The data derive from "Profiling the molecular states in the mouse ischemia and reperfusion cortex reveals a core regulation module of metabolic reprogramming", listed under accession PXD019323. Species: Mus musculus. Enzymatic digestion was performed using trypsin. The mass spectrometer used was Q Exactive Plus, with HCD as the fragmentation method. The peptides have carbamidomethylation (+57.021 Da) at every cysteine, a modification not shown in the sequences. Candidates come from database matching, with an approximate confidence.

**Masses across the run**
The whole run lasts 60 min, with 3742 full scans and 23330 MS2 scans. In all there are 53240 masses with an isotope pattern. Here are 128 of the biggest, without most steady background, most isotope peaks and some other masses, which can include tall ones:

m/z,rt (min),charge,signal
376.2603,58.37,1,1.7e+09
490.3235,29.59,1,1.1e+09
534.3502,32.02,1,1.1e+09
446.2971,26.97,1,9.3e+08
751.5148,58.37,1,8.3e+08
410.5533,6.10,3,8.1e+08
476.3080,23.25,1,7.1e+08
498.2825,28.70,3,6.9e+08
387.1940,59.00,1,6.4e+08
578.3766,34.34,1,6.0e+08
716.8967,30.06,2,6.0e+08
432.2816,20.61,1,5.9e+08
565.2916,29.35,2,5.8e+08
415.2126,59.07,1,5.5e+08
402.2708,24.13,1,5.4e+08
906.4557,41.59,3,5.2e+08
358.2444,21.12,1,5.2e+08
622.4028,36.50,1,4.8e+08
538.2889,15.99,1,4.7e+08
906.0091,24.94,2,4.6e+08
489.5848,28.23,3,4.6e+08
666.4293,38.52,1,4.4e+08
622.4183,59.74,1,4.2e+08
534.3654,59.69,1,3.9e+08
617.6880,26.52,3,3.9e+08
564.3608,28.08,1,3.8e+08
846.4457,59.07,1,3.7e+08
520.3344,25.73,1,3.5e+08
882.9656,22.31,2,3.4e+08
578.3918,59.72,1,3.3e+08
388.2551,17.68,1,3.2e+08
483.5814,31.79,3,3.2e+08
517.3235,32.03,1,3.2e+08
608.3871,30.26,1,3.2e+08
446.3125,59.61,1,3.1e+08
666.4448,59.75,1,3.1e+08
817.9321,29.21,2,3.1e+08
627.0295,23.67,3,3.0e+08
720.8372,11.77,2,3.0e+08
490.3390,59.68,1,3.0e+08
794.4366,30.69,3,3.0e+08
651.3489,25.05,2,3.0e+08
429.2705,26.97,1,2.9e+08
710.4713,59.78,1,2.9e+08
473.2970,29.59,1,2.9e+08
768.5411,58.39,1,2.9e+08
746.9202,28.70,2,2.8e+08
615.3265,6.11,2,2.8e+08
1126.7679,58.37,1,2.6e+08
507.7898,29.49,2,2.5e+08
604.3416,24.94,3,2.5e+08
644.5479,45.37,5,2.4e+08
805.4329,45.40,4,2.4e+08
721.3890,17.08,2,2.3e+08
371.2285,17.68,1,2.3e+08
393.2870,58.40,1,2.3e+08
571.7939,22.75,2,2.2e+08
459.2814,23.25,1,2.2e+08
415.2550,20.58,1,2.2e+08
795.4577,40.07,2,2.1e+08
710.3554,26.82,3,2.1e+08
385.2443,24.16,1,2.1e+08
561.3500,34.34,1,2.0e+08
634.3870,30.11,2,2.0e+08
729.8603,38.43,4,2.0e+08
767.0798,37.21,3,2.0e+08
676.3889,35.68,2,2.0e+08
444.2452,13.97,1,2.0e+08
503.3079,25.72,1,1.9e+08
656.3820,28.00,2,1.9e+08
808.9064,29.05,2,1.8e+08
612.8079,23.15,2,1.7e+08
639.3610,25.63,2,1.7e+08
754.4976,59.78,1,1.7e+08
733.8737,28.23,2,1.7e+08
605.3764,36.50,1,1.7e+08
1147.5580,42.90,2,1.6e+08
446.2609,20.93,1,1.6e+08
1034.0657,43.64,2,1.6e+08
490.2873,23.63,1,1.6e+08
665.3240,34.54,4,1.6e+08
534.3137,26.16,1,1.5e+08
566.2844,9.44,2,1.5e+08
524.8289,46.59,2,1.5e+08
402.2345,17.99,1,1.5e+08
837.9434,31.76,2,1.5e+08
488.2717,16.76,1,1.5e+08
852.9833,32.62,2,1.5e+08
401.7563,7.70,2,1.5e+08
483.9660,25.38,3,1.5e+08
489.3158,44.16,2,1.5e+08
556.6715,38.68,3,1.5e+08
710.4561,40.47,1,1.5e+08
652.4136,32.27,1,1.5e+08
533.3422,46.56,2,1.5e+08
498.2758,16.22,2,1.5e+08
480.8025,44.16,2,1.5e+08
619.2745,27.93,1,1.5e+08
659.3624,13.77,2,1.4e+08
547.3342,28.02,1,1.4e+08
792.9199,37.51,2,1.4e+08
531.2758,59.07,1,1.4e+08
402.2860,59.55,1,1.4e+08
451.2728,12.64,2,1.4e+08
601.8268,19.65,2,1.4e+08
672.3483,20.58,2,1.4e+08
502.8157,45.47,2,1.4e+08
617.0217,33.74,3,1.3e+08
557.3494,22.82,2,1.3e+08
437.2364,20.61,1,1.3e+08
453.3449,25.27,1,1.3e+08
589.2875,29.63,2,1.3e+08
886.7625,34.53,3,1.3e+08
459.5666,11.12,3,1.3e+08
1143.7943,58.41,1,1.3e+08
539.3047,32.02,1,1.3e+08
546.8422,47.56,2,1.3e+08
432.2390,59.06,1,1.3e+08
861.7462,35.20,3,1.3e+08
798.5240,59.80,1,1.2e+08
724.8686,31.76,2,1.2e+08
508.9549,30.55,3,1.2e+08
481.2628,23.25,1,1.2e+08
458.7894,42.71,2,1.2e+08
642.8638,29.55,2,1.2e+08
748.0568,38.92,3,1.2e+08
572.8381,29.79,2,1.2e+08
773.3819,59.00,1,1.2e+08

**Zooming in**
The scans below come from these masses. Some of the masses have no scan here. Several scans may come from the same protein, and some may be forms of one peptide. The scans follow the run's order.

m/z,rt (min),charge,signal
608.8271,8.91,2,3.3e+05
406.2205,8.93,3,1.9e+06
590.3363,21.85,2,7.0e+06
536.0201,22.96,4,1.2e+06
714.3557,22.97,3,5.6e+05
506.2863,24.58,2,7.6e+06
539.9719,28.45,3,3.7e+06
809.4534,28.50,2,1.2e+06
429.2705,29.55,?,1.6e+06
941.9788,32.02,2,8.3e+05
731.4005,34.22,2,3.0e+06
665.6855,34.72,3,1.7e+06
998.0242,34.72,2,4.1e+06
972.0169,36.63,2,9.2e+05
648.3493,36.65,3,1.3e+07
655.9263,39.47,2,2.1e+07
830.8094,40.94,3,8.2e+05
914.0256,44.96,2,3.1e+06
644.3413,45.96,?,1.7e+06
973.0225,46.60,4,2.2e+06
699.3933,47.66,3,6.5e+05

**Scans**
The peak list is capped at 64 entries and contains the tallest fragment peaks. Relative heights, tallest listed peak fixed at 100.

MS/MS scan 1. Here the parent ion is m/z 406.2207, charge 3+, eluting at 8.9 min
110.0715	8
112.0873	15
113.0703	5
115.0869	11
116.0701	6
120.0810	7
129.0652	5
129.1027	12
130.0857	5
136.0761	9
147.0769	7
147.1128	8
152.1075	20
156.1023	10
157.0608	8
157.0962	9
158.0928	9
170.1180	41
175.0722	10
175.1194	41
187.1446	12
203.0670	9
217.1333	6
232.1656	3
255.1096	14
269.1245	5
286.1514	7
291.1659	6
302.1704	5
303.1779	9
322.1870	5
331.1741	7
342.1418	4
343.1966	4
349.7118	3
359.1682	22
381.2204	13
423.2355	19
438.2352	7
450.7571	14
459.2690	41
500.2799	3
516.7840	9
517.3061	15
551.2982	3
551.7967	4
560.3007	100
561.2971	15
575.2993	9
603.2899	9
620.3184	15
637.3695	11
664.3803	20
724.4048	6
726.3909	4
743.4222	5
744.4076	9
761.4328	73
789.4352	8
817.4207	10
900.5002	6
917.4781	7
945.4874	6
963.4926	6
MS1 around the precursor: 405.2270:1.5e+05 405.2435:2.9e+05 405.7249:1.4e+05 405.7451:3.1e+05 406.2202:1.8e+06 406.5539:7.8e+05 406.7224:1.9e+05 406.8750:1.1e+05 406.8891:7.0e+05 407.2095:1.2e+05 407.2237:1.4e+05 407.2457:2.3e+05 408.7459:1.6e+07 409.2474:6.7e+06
Call: PSDRPFK(hib)QR (confidence 90%)
Annotation: 175.12 (y1) | 303.18 (y2) | 517.31 (y3) | 664.38 (y4) | 761.43 (y5) | 381.22 (y5++) | 459.27 (y6++) | 516.78 (y7++) | 560.30 (y8++) | 158.09 (y1-NH3) | 286.15 (y2-NH3) | 500.28 (y3-NH3) | 744.41 (y5-NH3) | 900.50 (y6-NH3) | 450.76 (y6-NH3++) | 551.30 (y8-H2O++) | 157.10 (a2) | 175.07 (internal-SD-CO) | 203.07 (internal-SD) | 343.20 (internal-K(hib)Q) | 359.17 (internal-SDR) | 112.09 (Imm-R-NH3) | 120.08 (Imm-F) | 551.80 (y8-H2O++ isotope)

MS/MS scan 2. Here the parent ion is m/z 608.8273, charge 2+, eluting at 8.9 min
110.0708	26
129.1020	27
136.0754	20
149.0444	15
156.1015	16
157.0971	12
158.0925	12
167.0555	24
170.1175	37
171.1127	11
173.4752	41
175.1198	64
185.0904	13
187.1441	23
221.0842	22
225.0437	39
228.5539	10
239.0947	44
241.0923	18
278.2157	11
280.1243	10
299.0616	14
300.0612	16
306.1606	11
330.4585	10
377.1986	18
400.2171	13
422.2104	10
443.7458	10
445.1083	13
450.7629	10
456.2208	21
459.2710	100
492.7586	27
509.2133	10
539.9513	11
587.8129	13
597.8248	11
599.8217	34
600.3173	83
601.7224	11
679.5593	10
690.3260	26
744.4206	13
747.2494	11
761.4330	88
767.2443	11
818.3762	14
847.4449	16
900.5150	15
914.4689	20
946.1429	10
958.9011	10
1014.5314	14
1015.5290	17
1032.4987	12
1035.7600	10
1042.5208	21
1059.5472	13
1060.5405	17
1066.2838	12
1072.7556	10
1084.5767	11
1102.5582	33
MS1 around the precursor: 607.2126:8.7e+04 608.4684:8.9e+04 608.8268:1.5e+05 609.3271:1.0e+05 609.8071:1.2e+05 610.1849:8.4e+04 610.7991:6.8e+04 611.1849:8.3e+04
The same neutral mass as scan 1, at another charge and at about the same time. Recurring here: scan 1's y1, y5 and y6++.
Call: PSDRPFK(hib)QR (confidence 90%)
Annotation: 175.12 (y1) | 761.43 (y5) | 459.27 (y6++) | 185.09 (b2) | 456.22 (b4) | 914.47 (b7) | 1042.52 (b8) | 158.09 (y1-NH3) | 900.52 (y6-NH3) | 450.76 (y6-NH3++) | 1014.53 (y7-H2O) | 1015.53 (y7-NH3) | 1102.56 (y8-NH3) | 157.10 (a2) | 599.82 (p-H2O++) | 600.32 (p-NH3++)

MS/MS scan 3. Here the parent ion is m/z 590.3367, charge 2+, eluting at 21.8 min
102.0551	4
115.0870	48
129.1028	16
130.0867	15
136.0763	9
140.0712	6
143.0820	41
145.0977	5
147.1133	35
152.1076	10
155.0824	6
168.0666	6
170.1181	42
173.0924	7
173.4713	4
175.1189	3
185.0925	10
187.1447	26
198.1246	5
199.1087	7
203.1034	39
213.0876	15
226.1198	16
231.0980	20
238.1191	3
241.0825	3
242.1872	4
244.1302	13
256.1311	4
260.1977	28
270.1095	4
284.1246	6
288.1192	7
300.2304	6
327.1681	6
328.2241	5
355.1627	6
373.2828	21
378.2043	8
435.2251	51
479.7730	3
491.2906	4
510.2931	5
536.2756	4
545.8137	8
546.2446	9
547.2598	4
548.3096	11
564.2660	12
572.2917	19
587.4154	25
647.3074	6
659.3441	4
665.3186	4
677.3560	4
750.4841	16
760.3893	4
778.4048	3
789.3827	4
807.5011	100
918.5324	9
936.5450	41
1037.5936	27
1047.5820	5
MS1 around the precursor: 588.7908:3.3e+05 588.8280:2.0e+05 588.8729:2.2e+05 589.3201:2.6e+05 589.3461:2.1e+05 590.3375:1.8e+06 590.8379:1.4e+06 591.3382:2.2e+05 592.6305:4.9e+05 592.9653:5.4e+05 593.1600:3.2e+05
Call: AATEGYK(hib)ILK (confidence 90%)
Annotation: 147.11 (y1) | 260.20 (y2) | 373.28 (y3) | 587.42 (y4) | 750.48 (y5) | 807.50 (y6) | 936.55 (y7) | 1037.59 (y8) | 143.08 (b2) | 244.13 (b3) | 129.10 (y1-H2O) | 130.09 (y1-NH3) | 242.19 (y2-H2O) | 918.53 (y7-H2O) | 510.29 (y8-H2O++) | 545.81 (y9-H2O++) | 226.12 (b3-H2O) | 355.16 (b4-H2O) | 789.38 (b7-H2O) | 115.09 (a2) | 145.10 (internal-AT-CO) | 155.08 (internal-AT-H2O) | 173.09 (internal-AT) | 203.10 (internal-TE-CO) | 213.09 (internal-TE-H2O) | 231.10 (internal-TE) | 270.11 (internal-TEG-H2O) | 288.12 (internal-TEG) | 300.23 (internal-K(hib)I-CO) | 328.22 (internal-K(hib)I) | 378.20 (internal-YK(hib)) | 435.23 (internal-GYK(hib)) | 491.29 (internal-YK(hib)I) | 548.31 (internal-GYK(hib)I) | 564.27 (internal-EGYK(hib)) | 102.06 (Imm-E) | 136.08 (Imm-Y)

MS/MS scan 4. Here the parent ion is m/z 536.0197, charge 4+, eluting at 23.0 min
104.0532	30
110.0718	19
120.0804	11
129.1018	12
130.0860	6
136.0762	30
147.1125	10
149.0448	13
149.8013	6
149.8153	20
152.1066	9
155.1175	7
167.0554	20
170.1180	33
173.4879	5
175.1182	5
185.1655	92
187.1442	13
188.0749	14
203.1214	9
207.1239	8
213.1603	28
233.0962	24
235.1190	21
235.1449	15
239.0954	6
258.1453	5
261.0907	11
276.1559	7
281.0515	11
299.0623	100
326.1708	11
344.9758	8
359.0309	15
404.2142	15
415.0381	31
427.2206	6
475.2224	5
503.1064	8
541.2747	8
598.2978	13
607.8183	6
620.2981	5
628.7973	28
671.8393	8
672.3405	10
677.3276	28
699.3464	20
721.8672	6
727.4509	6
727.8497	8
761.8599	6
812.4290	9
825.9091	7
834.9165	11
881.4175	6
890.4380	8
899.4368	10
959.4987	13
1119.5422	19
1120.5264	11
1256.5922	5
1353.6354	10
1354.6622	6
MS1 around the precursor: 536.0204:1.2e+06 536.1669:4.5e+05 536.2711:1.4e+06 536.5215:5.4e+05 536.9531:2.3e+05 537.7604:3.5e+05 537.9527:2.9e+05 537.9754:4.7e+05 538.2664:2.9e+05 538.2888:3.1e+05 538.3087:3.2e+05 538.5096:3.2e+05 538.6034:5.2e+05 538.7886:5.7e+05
Call: LVMEK(hib)TPHCFLTGHGAEK (confidence 90%)
Annotation: 147.11 (y1) | 276.16 (y2) | 404.21 (y4) | 541.27 (y5) | 598.30 (y6) | 699.35 (y7) | 812.43 (y8) | 959.50 (y9) | 1119.54 (y10) | 1256.59 (y11) | 628.80 (y11++) | 1353.64 (y12) | 677.33 (y12++) | 727.85 (y13++) | 834.92 (y14++) | 899.44 (y15++) | 213.16 (b2) | 721.87 (b11++) | 129.10 (y1-H2O) | 130.09 (y1-NH3) | 258.15 (y2-H2O) | 825.91 (y14-H2O++) | 890.44 (y15-H2O++) | 185.17 (a2) | 207.12 (internal-PH-CO) | 233.10 (internal-ME-CO) | 235.12 (internal-PH) | 261.09 (internal-ME) | 475.22 (internal-MEK(hib)) | 104.05 (Imm-M) | 110.07 (Imm-H) | 120.08 (Imm-F)

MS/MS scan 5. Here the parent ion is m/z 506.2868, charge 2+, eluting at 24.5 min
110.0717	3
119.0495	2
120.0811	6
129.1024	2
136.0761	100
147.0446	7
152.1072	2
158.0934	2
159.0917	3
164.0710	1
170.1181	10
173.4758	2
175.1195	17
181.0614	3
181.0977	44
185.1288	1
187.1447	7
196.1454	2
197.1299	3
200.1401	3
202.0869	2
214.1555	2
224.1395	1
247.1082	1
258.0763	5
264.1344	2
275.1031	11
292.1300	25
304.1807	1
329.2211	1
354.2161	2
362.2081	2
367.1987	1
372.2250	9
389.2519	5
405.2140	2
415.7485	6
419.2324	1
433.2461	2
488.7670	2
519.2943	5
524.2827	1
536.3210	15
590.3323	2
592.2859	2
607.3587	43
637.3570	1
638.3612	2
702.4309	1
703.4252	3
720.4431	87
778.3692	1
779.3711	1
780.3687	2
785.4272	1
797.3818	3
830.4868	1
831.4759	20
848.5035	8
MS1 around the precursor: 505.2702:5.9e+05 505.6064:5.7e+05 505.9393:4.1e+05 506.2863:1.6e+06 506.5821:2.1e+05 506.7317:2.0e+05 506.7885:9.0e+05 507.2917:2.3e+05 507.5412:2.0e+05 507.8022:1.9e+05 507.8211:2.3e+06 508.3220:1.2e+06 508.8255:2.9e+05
Call: YQLAFK(hib)R (confidence 90%)
Annotation: 175.12 (y1) | 389.25 (y2) | 536.32 (y3) | 607.36 (y4) | 304.18 (y4++) | 720.44 (y5) | 848.50 (y6) | 292.13 (b2) | 405.21 (b3) | 419.23 (b6++) | 158.09 (y1-NH3) | 372.23 (y2-NH3) | 519.29 (y3-NH3) | 590.33 (y4-NH3) | 831.48 (y6-NH3) | 275.10 (b2-NH3) | 264.13 (a2) | 185.13 (internal-LA) | 362.21 (internal-FK(hib)) | 433.25 (internal-AFK(hib)) | 120.08 (Imm-F) | 136.08 (Imm-Y)

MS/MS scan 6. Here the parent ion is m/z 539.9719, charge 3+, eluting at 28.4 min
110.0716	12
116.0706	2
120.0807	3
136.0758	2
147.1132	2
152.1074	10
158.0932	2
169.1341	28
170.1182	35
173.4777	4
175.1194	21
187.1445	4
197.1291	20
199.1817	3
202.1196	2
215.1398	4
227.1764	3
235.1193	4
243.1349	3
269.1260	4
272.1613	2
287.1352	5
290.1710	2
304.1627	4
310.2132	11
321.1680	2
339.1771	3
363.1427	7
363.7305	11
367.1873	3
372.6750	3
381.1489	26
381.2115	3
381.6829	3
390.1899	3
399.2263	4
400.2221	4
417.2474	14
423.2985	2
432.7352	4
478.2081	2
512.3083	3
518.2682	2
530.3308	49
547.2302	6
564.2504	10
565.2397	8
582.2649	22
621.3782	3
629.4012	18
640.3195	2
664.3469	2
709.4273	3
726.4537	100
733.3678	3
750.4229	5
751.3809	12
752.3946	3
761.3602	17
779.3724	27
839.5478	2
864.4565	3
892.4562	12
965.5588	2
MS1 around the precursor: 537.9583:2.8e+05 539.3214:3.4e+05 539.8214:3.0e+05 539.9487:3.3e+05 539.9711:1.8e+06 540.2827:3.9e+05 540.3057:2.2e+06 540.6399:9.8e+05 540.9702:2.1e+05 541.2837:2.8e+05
Call: DQHPSK(hib)IPVIIER (confidence 90%)
Annotation: 175.12 (y1) | 304.16 (y2) | 417.25 (y3) | 530.33 (y4) | 629.40 (y5) | 726.45 (y6) | 363.73 (y6++) | 381.15 (b3) | 478.21 (b4) | 565.24 (b5) | 779.37 (b6) | 390.19 (b6++) | 892.46 (b7) | 158.09 (y1-NH3) | 287.14 (y2-NH3) | 400.22 (y3-NH3) | 709.43 (y6-NH3) | 363.14 (b3-H2O) | 547.23 (b5-H2O) | 761.36 (b6-H2O) | 751.38 (a6) | 864.46 (a7) | 169.13 (internal-PV-CO) | 197.13 (internal-PV) | 199.18 (internal-II-CO) | 215.14 (internal-IE-CO) | 227.18 (internal-II) | 235.12 (internal-HP) | 243.13 (internal-IE) | 310.21 (internal-IPV) | 399.23 (internal-PSK(hib)) | 423.30 (internal-IPVI) | 512.31 (internal-PSK(hib)I) | 110.07 (Imm-H)

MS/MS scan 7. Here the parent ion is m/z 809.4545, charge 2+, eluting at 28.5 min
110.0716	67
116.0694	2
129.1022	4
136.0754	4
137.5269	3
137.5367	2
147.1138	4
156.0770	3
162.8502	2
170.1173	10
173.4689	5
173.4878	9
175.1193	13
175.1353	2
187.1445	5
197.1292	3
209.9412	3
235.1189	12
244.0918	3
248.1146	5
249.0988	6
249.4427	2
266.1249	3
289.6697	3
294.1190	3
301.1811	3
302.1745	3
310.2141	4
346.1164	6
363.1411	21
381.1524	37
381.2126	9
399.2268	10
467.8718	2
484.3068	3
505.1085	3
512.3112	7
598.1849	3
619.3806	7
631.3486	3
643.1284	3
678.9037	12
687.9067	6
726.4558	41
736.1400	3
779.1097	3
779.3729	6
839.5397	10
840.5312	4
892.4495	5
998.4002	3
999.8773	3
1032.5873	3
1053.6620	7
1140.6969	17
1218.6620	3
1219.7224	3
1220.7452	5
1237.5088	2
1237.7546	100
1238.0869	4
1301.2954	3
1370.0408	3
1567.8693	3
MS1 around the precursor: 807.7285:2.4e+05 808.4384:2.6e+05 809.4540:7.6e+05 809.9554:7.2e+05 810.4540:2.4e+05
Same neutral mass as scan 6, at another charge and at about the same time. Shared peaks include that scan's b3, b6, b7, y1 and y6.
Call: DQHPSK(hib)IPVIIER (confidence 90%)
Annotation: 175.12 (y1) | 726.46 (y6) | 839.54 (y7) | 1053.66 (y8) | 1140.70 (y9) | 1237.75 (y10) | 619.38 (y10++) | 687.91 (y11++) | 244.09 (b2) | 381.15 (b3) | 779.37 (b6) | 892.45 (b7) | 512.31 (y4-H2O) | 1219.72 (y10-H2O) | 1220.75 (y10-NH3) | 678.90 (y11-H2O++) | 363.14 (b3-H2O) | 197.13 (internal-PV) | 235.12 (internal-HP) | 266.12 (internal-QH) | 310.21 (internal-IPV) | 381.21 (internal-PSK(hib)-H2O) | 399.23 (internal-PSK(hib)) | 110.07 (Imm-H)

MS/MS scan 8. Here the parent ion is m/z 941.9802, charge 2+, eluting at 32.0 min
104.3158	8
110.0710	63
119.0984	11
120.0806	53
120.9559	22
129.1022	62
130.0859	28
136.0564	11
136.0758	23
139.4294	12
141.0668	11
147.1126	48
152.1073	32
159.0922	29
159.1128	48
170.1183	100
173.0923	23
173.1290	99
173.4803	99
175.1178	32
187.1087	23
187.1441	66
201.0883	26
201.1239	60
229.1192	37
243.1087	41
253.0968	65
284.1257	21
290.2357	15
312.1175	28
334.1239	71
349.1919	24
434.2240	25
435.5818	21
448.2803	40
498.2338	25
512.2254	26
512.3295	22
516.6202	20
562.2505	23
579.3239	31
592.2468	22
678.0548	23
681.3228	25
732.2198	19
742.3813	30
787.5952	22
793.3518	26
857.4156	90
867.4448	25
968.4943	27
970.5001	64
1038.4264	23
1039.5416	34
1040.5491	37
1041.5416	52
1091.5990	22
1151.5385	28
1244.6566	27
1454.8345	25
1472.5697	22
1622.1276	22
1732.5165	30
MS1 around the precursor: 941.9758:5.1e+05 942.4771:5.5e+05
Call: TVEEAAQLALDYMK(hib)SK (confidence 60%) / TVEEAAQLALDYMKSK(hib) (confidence 30%)
Positional isomers that this scan does not fully resolve.
Annotation, taking the likeliest candidate: 147.11 (y1) | 448.28 (y3) | 579.32 (y4) | 742.38 (y5) | 857.42 (y6) | 970.50 (y7) | 1041.54 (y8) | 201.12 (b2) | 129.10 (y1-H2O) | 130.09 (y1-NH3) | 173.13 (a2) | 136.08 (Imm-Y)

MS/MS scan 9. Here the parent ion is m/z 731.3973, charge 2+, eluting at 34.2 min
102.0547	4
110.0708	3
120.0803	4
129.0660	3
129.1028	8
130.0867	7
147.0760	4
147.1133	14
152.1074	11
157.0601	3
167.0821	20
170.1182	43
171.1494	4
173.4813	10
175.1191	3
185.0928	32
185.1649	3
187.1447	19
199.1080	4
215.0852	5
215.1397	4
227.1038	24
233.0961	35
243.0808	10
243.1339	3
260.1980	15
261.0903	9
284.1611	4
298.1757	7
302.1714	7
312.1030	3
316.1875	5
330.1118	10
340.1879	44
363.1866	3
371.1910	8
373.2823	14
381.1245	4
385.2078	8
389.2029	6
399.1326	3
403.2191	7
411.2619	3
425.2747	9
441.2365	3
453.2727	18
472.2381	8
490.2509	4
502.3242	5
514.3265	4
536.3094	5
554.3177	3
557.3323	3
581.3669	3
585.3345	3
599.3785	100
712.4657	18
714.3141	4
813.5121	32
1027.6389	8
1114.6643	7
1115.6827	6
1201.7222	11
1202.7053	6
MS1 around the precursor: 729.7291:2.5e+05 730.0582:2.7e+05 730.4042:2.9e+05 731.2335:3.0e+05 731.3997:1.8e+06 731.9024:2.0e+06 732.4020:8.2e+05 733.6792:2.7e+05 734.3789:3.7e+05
Call: EMSSK(hib)TIPELLK (confidence 90%)
Annotation: 147.11 (y1) | 260.20 (y2) | 373.28 (y3) | 502.32 (y4) | 599.38 (y5) | 712.47 (y6) | 813.51 (y7) | 1027.64 (y8) | 514.33 (y8++) | 1114.66 (y9) | 1201.72 (y10) | 261.09 (b2) | 129.10 (y1-H2O) | 130.09 (y1-NH3) | 581.37 (y5-H2O) | 243.08 (b2-H2O) | 330.11 (b3-H2O) | 102.05 (a1) | 233.10 (a2) | 187.14 (internal-TI-CO) | 199.11 (internal-PE-CO) | 215.14 (internal-TI) | 227.10 (internal-PE) | 243.13 (internal-EL) | 284.16 (internal-SK(hib)-H2O) | 298.18 (internal-K(hib)T-H2O) | 302.17 (internal-SK(hib)) | 316.19 (internal-K(hib)T) | 340.19 (internal-IPE) | 371.19 (internal-SSK(hib)-H2O) | 385.21 (internal-SK(hib)T-H2O) | 389.20 (internal-SSK(hib)) | 403.22 (internal-SK(hib)T) | 441.24 (internal-TIPE) | 453.27 (internal-IPEL) | 490.25 (internal-SSK(hib)T)

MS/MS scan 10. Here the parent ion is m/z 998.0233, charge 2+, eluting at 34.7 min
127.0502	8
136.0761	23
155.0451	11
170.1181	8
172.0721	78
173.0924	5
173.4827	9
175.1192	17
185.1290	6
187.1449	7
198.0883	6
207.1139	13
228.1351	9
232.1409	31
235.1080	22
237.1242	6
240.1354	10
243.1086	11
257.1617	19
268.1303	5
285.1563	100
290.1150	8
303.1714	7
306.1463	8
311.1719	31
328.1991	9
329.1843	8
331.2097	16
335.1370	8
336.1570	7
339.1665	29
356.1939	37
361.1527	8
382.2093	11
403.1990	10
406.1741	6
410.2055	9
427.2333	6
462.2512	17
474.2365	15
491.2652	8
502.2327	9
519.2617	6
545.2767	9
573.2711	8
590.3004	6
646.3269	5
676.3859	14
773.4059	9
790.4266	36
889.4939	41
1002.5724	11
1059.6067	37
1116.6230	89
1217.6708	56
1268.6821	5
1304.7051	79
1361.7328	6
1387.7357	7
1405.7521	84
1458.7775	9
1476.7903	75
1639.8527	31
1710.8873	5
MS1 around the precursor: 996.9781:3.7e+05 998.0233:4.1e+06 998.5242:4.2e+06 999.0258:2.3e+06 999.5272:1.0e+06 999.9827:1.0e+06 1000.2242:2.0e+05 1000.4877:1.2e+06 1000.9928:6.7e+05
Call: GNLAYATSTGGIVNK(hib)MVGR (confidence 90%)
Annotation: 175.12 (y1) | 232.14 (y2) | 331.21 (y3) | 462.25 (y4) | 676.39 (y5) | 790.43 (y6) | 889.49 (y7) | 1002.57 (y8) | 1059.61 (y9) | 1116.62 (y10) | 1217.67 (y11) | 1304.71 (y12) | 1405.75 (y13) | 1476.79 (y14) | 1639.85 (y15) | 1710.89 (y16) | 172.07 (b2) | 285.16 (b3) | 356.19 (b4) | 519.26 (b5) | 590.30 (b6) | 773.41 (y6-NH3) | 1387.74 (y13-H2O) | 1458.78 (y14-H2O) | 155.05 (b2-NH3) | 268.13 (b3-NH3) | 339.17 (b4-NH3) | 502.23 (b5-NH3) | 573.27 (b6-NH3) | 257.16 (a3) | 328.20 (a4) | 491.27 (a5) | 173.09 (internal-AT) | 185.13 (internal-LA) | 207.11 (internal-AY-CO) | 228.14 (internal-NL) | 235.11 (internal-AY) | 306.15 (internal-AYA) | 329.18 (internal-NK(hib)) | 336.16 (internal-YAT) | 136.08 (Imm-Y)

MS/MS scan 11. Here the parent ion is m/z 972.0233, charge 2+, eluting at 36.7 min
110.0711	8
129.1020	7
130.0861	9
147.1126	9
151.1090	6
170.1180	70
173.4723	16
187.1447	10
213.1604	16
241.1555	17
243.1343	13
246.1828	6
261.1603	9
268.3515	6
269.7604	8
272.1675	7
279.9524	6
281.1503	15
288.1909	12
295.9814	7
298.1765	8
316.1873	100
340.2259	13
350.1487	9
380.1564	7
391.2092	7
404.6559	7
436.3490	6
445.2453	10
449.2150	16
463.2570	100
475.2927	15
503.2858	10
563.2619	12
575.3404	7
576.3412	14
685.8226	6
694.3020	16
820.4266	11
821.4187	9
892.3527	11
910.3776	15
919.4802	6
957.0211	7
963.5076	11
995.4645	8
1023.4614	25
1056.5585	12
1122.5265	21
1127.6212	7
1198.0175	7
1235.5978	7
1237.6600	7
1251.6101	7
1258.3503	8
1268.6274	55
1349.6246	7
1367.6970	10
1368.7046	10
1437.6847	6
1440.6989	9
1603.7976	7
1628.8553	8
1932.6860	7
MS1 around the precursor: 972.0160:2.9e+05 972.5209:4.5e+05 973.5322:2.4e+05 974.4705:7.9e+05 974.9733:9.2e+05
Call: TK(hib)FLVPDHVNMSELVK (confidence 90%)
Annotation: 147.11 (y1) | 246.18 (y2) | 575.34 (y5) | 820.43 (y7) | 919.48 (y8) | 1056.56 (y9) | 1268.63 (y11) | 1367.70 (y12) | 316.19 (b2) | 463.26 (b3) | 576.34 (b4) | 1237.66 (b10) | 1368.70 (b11) | 129.10 (y1-H2O) | 130.09 (y1-NH3) | 1251.61 (y11-NH3) | 298.18 (b2-H2O) | 445.25 (b3-H2O) | 288.19 (a2) | 963.51 (p-NH3++) | 213.16 (internal-LV) | 243.13 (internal-EL) | 261.16 (internal-FL) | 350.15 (internal-PDH) | 449.22 (internal-VPDH) | 475.29 (internal-K(hib)FL) | 563.26 (internal-PDHVN) | 694.30 (internal-PDHVNM) | 110.07 (Imm-H)

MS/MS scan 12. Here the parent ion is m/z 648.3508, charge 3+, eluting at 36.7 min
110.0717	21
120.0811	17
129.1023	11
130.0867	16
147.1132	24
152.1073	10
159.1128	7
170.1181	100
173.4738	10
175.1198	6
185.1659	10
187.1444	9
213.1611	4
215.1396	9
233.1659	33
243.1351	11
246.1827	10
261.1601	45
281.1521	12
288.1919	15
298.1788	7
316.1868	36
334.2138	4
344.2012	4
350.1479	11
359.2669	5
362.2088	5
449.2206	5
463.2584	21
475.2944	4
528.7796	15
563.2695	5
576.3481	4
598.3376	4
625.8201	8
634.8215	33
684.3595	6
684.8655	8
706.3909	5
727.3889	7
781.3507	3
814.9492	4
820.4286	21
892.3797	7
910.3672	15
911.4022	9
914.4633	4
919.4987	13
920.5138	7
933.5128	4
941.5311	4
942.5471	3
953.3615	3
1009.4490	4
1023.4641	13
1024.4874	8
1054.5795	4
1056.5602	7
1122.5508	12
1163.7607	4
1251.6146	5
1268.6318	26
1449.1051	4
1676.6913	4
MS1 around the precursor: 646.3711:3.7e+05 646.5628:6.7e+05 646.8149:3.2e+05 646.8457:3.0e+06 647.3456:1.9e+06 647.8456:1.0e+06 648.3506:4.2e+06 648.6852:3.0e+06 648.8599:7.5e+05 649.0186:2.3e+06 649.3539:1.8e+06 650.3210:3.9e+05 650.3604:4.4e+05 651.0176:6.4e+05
Same neutral mass as scan 11, at another charge and at about the same time. The peaks in common include that scan's b3, b4, y1, y2, y7, y8, y9 and y11.
Call: TK(hib)FLVPDHVNMSELVK (confidence 90%)
Annotation: 147.11 (y1) | 246.18 (y2) | 359.27 (y3) | 706.39 (y6) | 820.43 (y7) | 919.50 (y8) | 1056.56 (y9) | 528.78 (y9++) | 1268.63 (y11) | 634.82 (y11++) | 684.36 (y12++) | 316.19 (b2) | 463.26 (b3) | 576.35 (b4) | 684.87 (b11++) | 129.10 (y1-H2O) | 130.09 (y1-NH3) | 1251.61 (y11-NH3) | 625.82 (y11-H2O++) | 298.18 (b2-H2O) | 288.19 (a2) | 185.17 (internal-LV-CO) | 213.16 (internal-LV) | 215.14 (internal-EL-CO) | 233.17 (internal-FL-CO) | 243.14 (internal-EL) | 261.16 (internal-FL) | 334.21 (internal-K(hib)F-CO) | 350.15 (internal-PDH) | 362.21 (internal-K(hib)F) | 449.22 (internal-VPDH) | 475.29 (internal-K(hib)FL) | 110.07 (Imm-H) | 120.08 (Imm-F)

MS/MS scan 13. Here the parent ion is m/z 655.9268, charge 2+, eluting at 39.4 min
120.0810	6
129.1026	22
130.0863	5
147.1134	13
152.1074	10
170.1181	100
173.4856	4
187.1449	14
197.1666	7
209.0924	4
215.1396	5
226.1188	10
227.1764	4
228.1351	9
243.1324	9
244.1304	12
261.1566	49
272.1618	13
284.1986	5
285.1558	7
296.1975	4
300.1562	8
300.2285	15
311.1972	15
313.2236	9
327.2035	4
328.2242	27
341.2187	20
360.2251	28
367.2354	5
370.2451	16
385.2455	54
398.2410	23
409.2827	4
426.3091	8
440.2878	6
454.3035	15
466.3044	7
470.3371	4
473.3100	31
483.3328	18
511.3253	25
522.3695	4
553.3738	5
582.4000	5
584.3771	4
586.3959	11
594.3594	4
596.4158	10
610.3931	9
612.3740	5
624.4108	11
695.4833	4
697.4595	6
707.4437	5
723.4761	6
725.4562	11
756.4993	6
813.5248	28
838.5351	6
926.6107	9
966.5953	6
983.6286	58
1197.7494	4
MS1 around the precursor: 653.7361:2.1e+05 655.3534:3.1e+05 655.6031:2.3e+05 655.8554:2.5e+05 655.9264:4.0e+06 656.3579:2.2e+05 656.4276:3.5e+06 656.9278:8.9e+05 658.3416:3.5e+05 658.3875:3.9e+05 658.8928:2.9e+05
Call: LK(hib)GLGGLILVNK (confidence 90%)
Annotation: 147.11 (y1) | 261.16 (y2) | 360.23 (y3) | 473.31 (y4) | 586.40 (y5) | 756.50 (y7) | 813.52 (y8) | 926.61 (y9) | 983.63 (y10) | 328.22 (b2) | 385.25 (b3) | 612.37 (b6) | 725.46 (b7) | 838.54 (b8) | 129.10 (y1-H2O) | 130.09 (y1-NH3) | 244.13 (y2-NH3) | 966.60 (y10-NH3) | 311.20 (b2-NH3) | 367.24 (b3-H2O) | 594.36 (b6-H2O) | 707.44 (b7-H2O) | 300.23 (a2) | 584.38 (a6) | 697.46 (a7) | 227.18 (internal-LI) | 228.14 (internal-GLG) | 272.16 (internal-K(hib)G) | 284.20 (internal-GLI) | 285.16 (internal-GLGG) | 327.20 (internal-LVN) | 341.22 (internal-LGGL) | 440.29 (internal-ILVN)

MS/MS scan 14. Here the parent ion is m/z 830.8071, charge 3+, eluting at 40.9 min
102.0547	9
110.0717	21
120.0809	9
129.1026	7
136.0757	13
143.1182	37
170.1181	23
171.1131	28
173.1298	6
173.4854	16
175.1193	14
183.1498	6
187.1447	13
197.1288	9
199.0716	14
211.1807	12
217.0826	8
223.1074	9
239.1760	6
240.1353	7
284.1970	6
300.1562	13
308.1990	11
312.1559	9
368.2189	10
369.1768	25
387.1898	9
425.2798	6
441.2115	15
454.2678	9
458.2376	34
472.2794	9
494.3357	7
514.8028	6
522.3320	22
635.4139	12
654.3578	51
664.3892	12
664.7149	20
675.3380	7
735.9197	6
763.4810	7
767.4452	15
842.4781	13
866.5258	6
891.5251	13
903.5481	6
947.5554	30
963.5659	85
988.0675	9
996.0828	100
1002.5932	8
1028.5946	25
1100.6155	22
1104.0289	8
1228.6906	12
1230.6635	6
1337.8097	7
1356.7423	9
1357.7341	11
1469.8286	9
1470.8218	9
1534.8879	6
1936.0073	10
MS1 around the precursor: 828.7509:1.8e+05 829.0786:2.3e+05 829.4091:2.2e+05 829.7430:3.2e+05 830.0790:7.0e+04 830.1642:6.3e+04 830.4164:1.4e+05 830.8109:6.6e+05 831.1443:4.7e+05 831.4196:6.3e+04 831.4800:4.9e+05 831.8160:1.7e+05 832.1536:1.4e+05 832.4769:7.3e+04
Call: GLESLPPLK(hib)LQQHPVLPVPGER (confidence 90%)
Annotation: 175.12 (y1) | 458.24 (y4) | 654.36 (y6) | 767.45 (y7) | 866.53 (y8) | 963.57 (y9) | 1100.62 (y10) | 1228.69 (y11) | 1356.74 (y12) | 1469.83 (y13) | 842.48 (y14++) | 947.56 (y16++) | 996.08 (y17++) | 171.11 (b2) | 300.16 (b3) | 387.19 (b4) | 441.21 (y4-NH3) | 369.18 (b4-H2O) | 143.12 (a2) | 197.13 (internal-PV) | 199.07 (internal-ES-H2O) | 217.08 (internal-ES) | 308.20 (internal-LPP) | 425.28 (internal-PLK(hib)) | 522.33 (internal-PPLK(hib)) | 635.41 (internal-PPLK(hib)L) | 102.05 (Imm-E) | 110.07 (Imm-H) | 1357.73 (y12 isotope) | 1470.82 (y13 isotope)

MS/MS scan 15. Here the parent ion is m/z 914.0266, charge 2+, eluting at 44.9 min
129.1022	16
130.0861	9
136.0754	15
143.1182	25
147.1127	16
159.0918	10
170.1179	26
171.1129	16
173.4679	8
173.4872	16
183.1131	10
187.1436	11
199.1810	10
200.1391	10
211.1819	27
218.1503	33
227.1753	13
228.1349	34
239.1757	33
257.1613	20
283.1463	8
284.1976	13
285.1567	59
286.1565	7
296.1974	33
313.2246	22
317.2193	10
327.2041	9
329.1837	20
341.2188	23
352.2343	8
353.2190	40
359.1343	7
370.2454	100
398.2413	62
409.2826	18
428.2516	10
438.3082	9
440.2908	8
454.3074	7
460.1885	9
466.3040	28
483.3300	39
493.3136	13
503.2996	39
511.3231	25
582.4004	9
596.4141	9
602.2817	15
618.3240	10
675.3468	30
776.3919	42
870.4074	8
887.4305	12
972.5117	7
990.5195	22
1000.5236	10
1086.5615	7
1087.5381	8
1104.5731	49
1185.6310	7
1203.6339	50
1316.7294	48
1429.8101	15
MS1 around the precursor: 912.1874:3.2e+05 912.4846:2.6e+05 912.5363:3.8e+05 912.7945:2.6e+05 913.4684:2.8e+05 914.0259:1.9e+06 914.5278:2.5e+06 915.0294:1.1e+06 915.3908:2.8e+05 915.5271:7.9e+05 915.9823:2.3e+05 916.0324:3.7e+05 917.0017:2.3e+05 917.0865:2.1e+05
Call: GLGGLILVNK(hib)TGDWVAK (confidence 90%)
Annotation: 147.11 (y1) | 218.15 (y2) | 317.22 (y3) | 503.30 (y4) | 618.32 (y5) | 675.35 (y6) | 776.39 (y7) | 990.52 (y8) | 1104.57 (y9) | 1203.63 (y10) | 1316.73 (y11) | 1429.81 (y12) | 171.11 (b2) | 228.13 (b3) | 285.16 (b4) | 398.24 (b5) | 511.32 (b6) | 129.10 (y1-H2O) | 130.09 (y1-NH3) | 972.51 (y8-H2O) | 1086.56 (y9-H2O) | 1087.54 (y9-NH3) | 1185.63 (y10-H2O) | 493.31 (b6-H2O) | 143.12 (a2) | 200.14 (a3) | 257.16 (a4) | 370.25 (a5) | 483.33 (a6) | 199.18 (internal-LI-CO) | 227.18 (internal-LI) | 284.20 (internal-GLI) | 286.16 (internal-WV) | 327.20 (internal-LVN) | 329.18 (internal-NK(hib)) | 341.22 (internal-LGGL) | 359.13 (internal-GDW) | 428.25 (internal-VNK(hib)) | 440.29 (internal-ILVN) | 159.09 (Imm-W)

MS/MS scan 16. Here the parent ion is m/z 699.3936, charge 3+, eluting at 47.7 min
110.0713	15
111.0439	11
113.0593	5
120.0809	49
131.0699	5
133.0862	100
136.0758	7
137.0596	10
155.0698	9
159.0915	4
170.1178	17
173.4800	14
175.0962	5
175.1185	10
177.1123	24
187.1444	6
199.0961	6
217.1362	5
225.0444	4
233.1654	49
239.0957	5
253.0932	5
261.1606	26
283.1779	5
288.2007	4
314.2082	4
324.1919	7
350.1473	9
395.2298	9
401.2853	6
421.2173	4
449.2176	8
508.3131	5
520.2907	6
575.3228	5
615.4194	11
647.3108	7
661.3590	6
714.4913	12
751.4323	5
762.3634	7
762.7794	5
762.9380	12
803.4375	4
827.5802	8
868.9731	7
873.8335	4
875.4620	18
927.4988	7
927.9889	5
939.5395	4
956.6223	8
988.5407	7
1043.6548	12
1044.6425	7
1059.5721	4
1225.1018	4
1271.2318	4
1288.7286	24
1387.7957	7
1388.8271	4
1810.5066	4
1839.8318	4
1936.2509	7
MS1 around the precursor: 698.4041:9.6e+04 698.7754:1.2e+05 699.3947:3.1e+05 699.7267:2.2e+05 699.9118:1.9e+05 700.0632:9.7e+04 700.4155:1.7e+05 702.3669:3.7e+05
Call: FLVPDHVNMSELVK(hib)IIR (confidence 90%)
Annotation: 175.12 (y1) | 288.20 (y2) | 401.29 (y3) | 615.42 (y4) | 714.49 (y5) | 827.58 (y6) | 956.62 (y7) | 1043.65 (y8) | 1288.73 (y10) | 1387.80 (y11) | 762.94 (y12++) | 868.97 (y14++) | 261.16 (b2) | 233.17 (a2) | 350.15 (internal-PDH) | 449.22 (internal-VPDH) | 110.07 (Imm-H) | 120.08 (Imm-F)

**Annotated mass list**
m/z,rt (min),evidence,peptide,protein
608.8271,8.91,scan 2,PSDRPFK(hib)QR,Map1lc3a
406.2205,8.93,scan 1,PSDRPFK(hib)QR,Map1lc3a
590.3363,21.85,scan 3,AATEGYK(hib)ILK,Asrgl1
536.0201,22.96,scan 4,LVMEK(hib)TPHCFLTGHGAEK,Asrgl1
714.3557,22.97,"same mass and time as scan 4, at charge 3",LVMEK(hib)TPHCFLTGHGAEK,Asrgl1
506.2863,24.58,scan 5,YQLAFK(hib)R,Gng13
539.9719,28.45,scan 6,DQHPSK(hib)IPVIIER,Map1lc3a
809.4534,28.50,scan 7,DQHPSK(hib)IPVIIER,Map1lc3a
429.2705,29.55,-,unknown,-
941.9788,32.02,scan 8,TVEEAAQLALDYMK(hib)SK (site uncertain),Asrgl1
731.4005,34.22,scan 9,EMSSK(hib)TIPELLK,Gng13
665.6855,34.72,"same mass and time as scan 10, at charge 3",GNLAYATSTGGIVNK(hib)MVGR,Asrgl1
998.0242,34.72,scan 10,GNLAYATSTGGIVNK(hib)MVGR,Asrgl1
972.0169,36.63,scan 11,TK(hib)FLVPDHVNMSELVK,Map1lc3a
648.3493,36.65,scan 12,TK(hib)FLVPDHVNMSELVK,Map1lc3a
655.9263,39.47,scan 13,LK(hib)GLGGLILVNK,Asrgl1
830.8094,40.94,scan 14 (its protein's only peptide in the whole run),GLESLPPLK(hib)LQQHPVLPVPGER,Mars1 (rests on one peptide)
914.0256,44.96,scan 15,GLGGLILVNK(hib)TGDWVAK,Asrgl1
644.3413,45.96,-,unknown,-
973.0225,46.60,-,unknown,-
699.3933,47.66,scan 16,FLVPDHVNMSELVK(hib)IIR,Map1lc3a

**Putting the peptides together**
- Scans 1, 2, 6, 7, 11, 12 and 16: 4 peptides of Microtubule-associated protein 1 light chain 3 alpha (Map1lc3a, Q91VR7). These scans cover residues 2-10, 25-37 and 50-68 of its 121 residues.
- Scans 3, 4, 8, 10, 13 and 15: 6 peptides of Isoaspartyl peptidase/L-asparaginase (Asrgl1, Q8C0M9). These scans cover residues 47-56, 124-141, 195-213 and 260-294 of its 326 residues.
- Scans 5 and 9: 2 peptides of Guanine nucleotide-binding protein G(I)/G(S)/G(O) subunit gamma-13 (Gng13, Q9JMF3). These scans cover residues 18-36 of its 67 residues.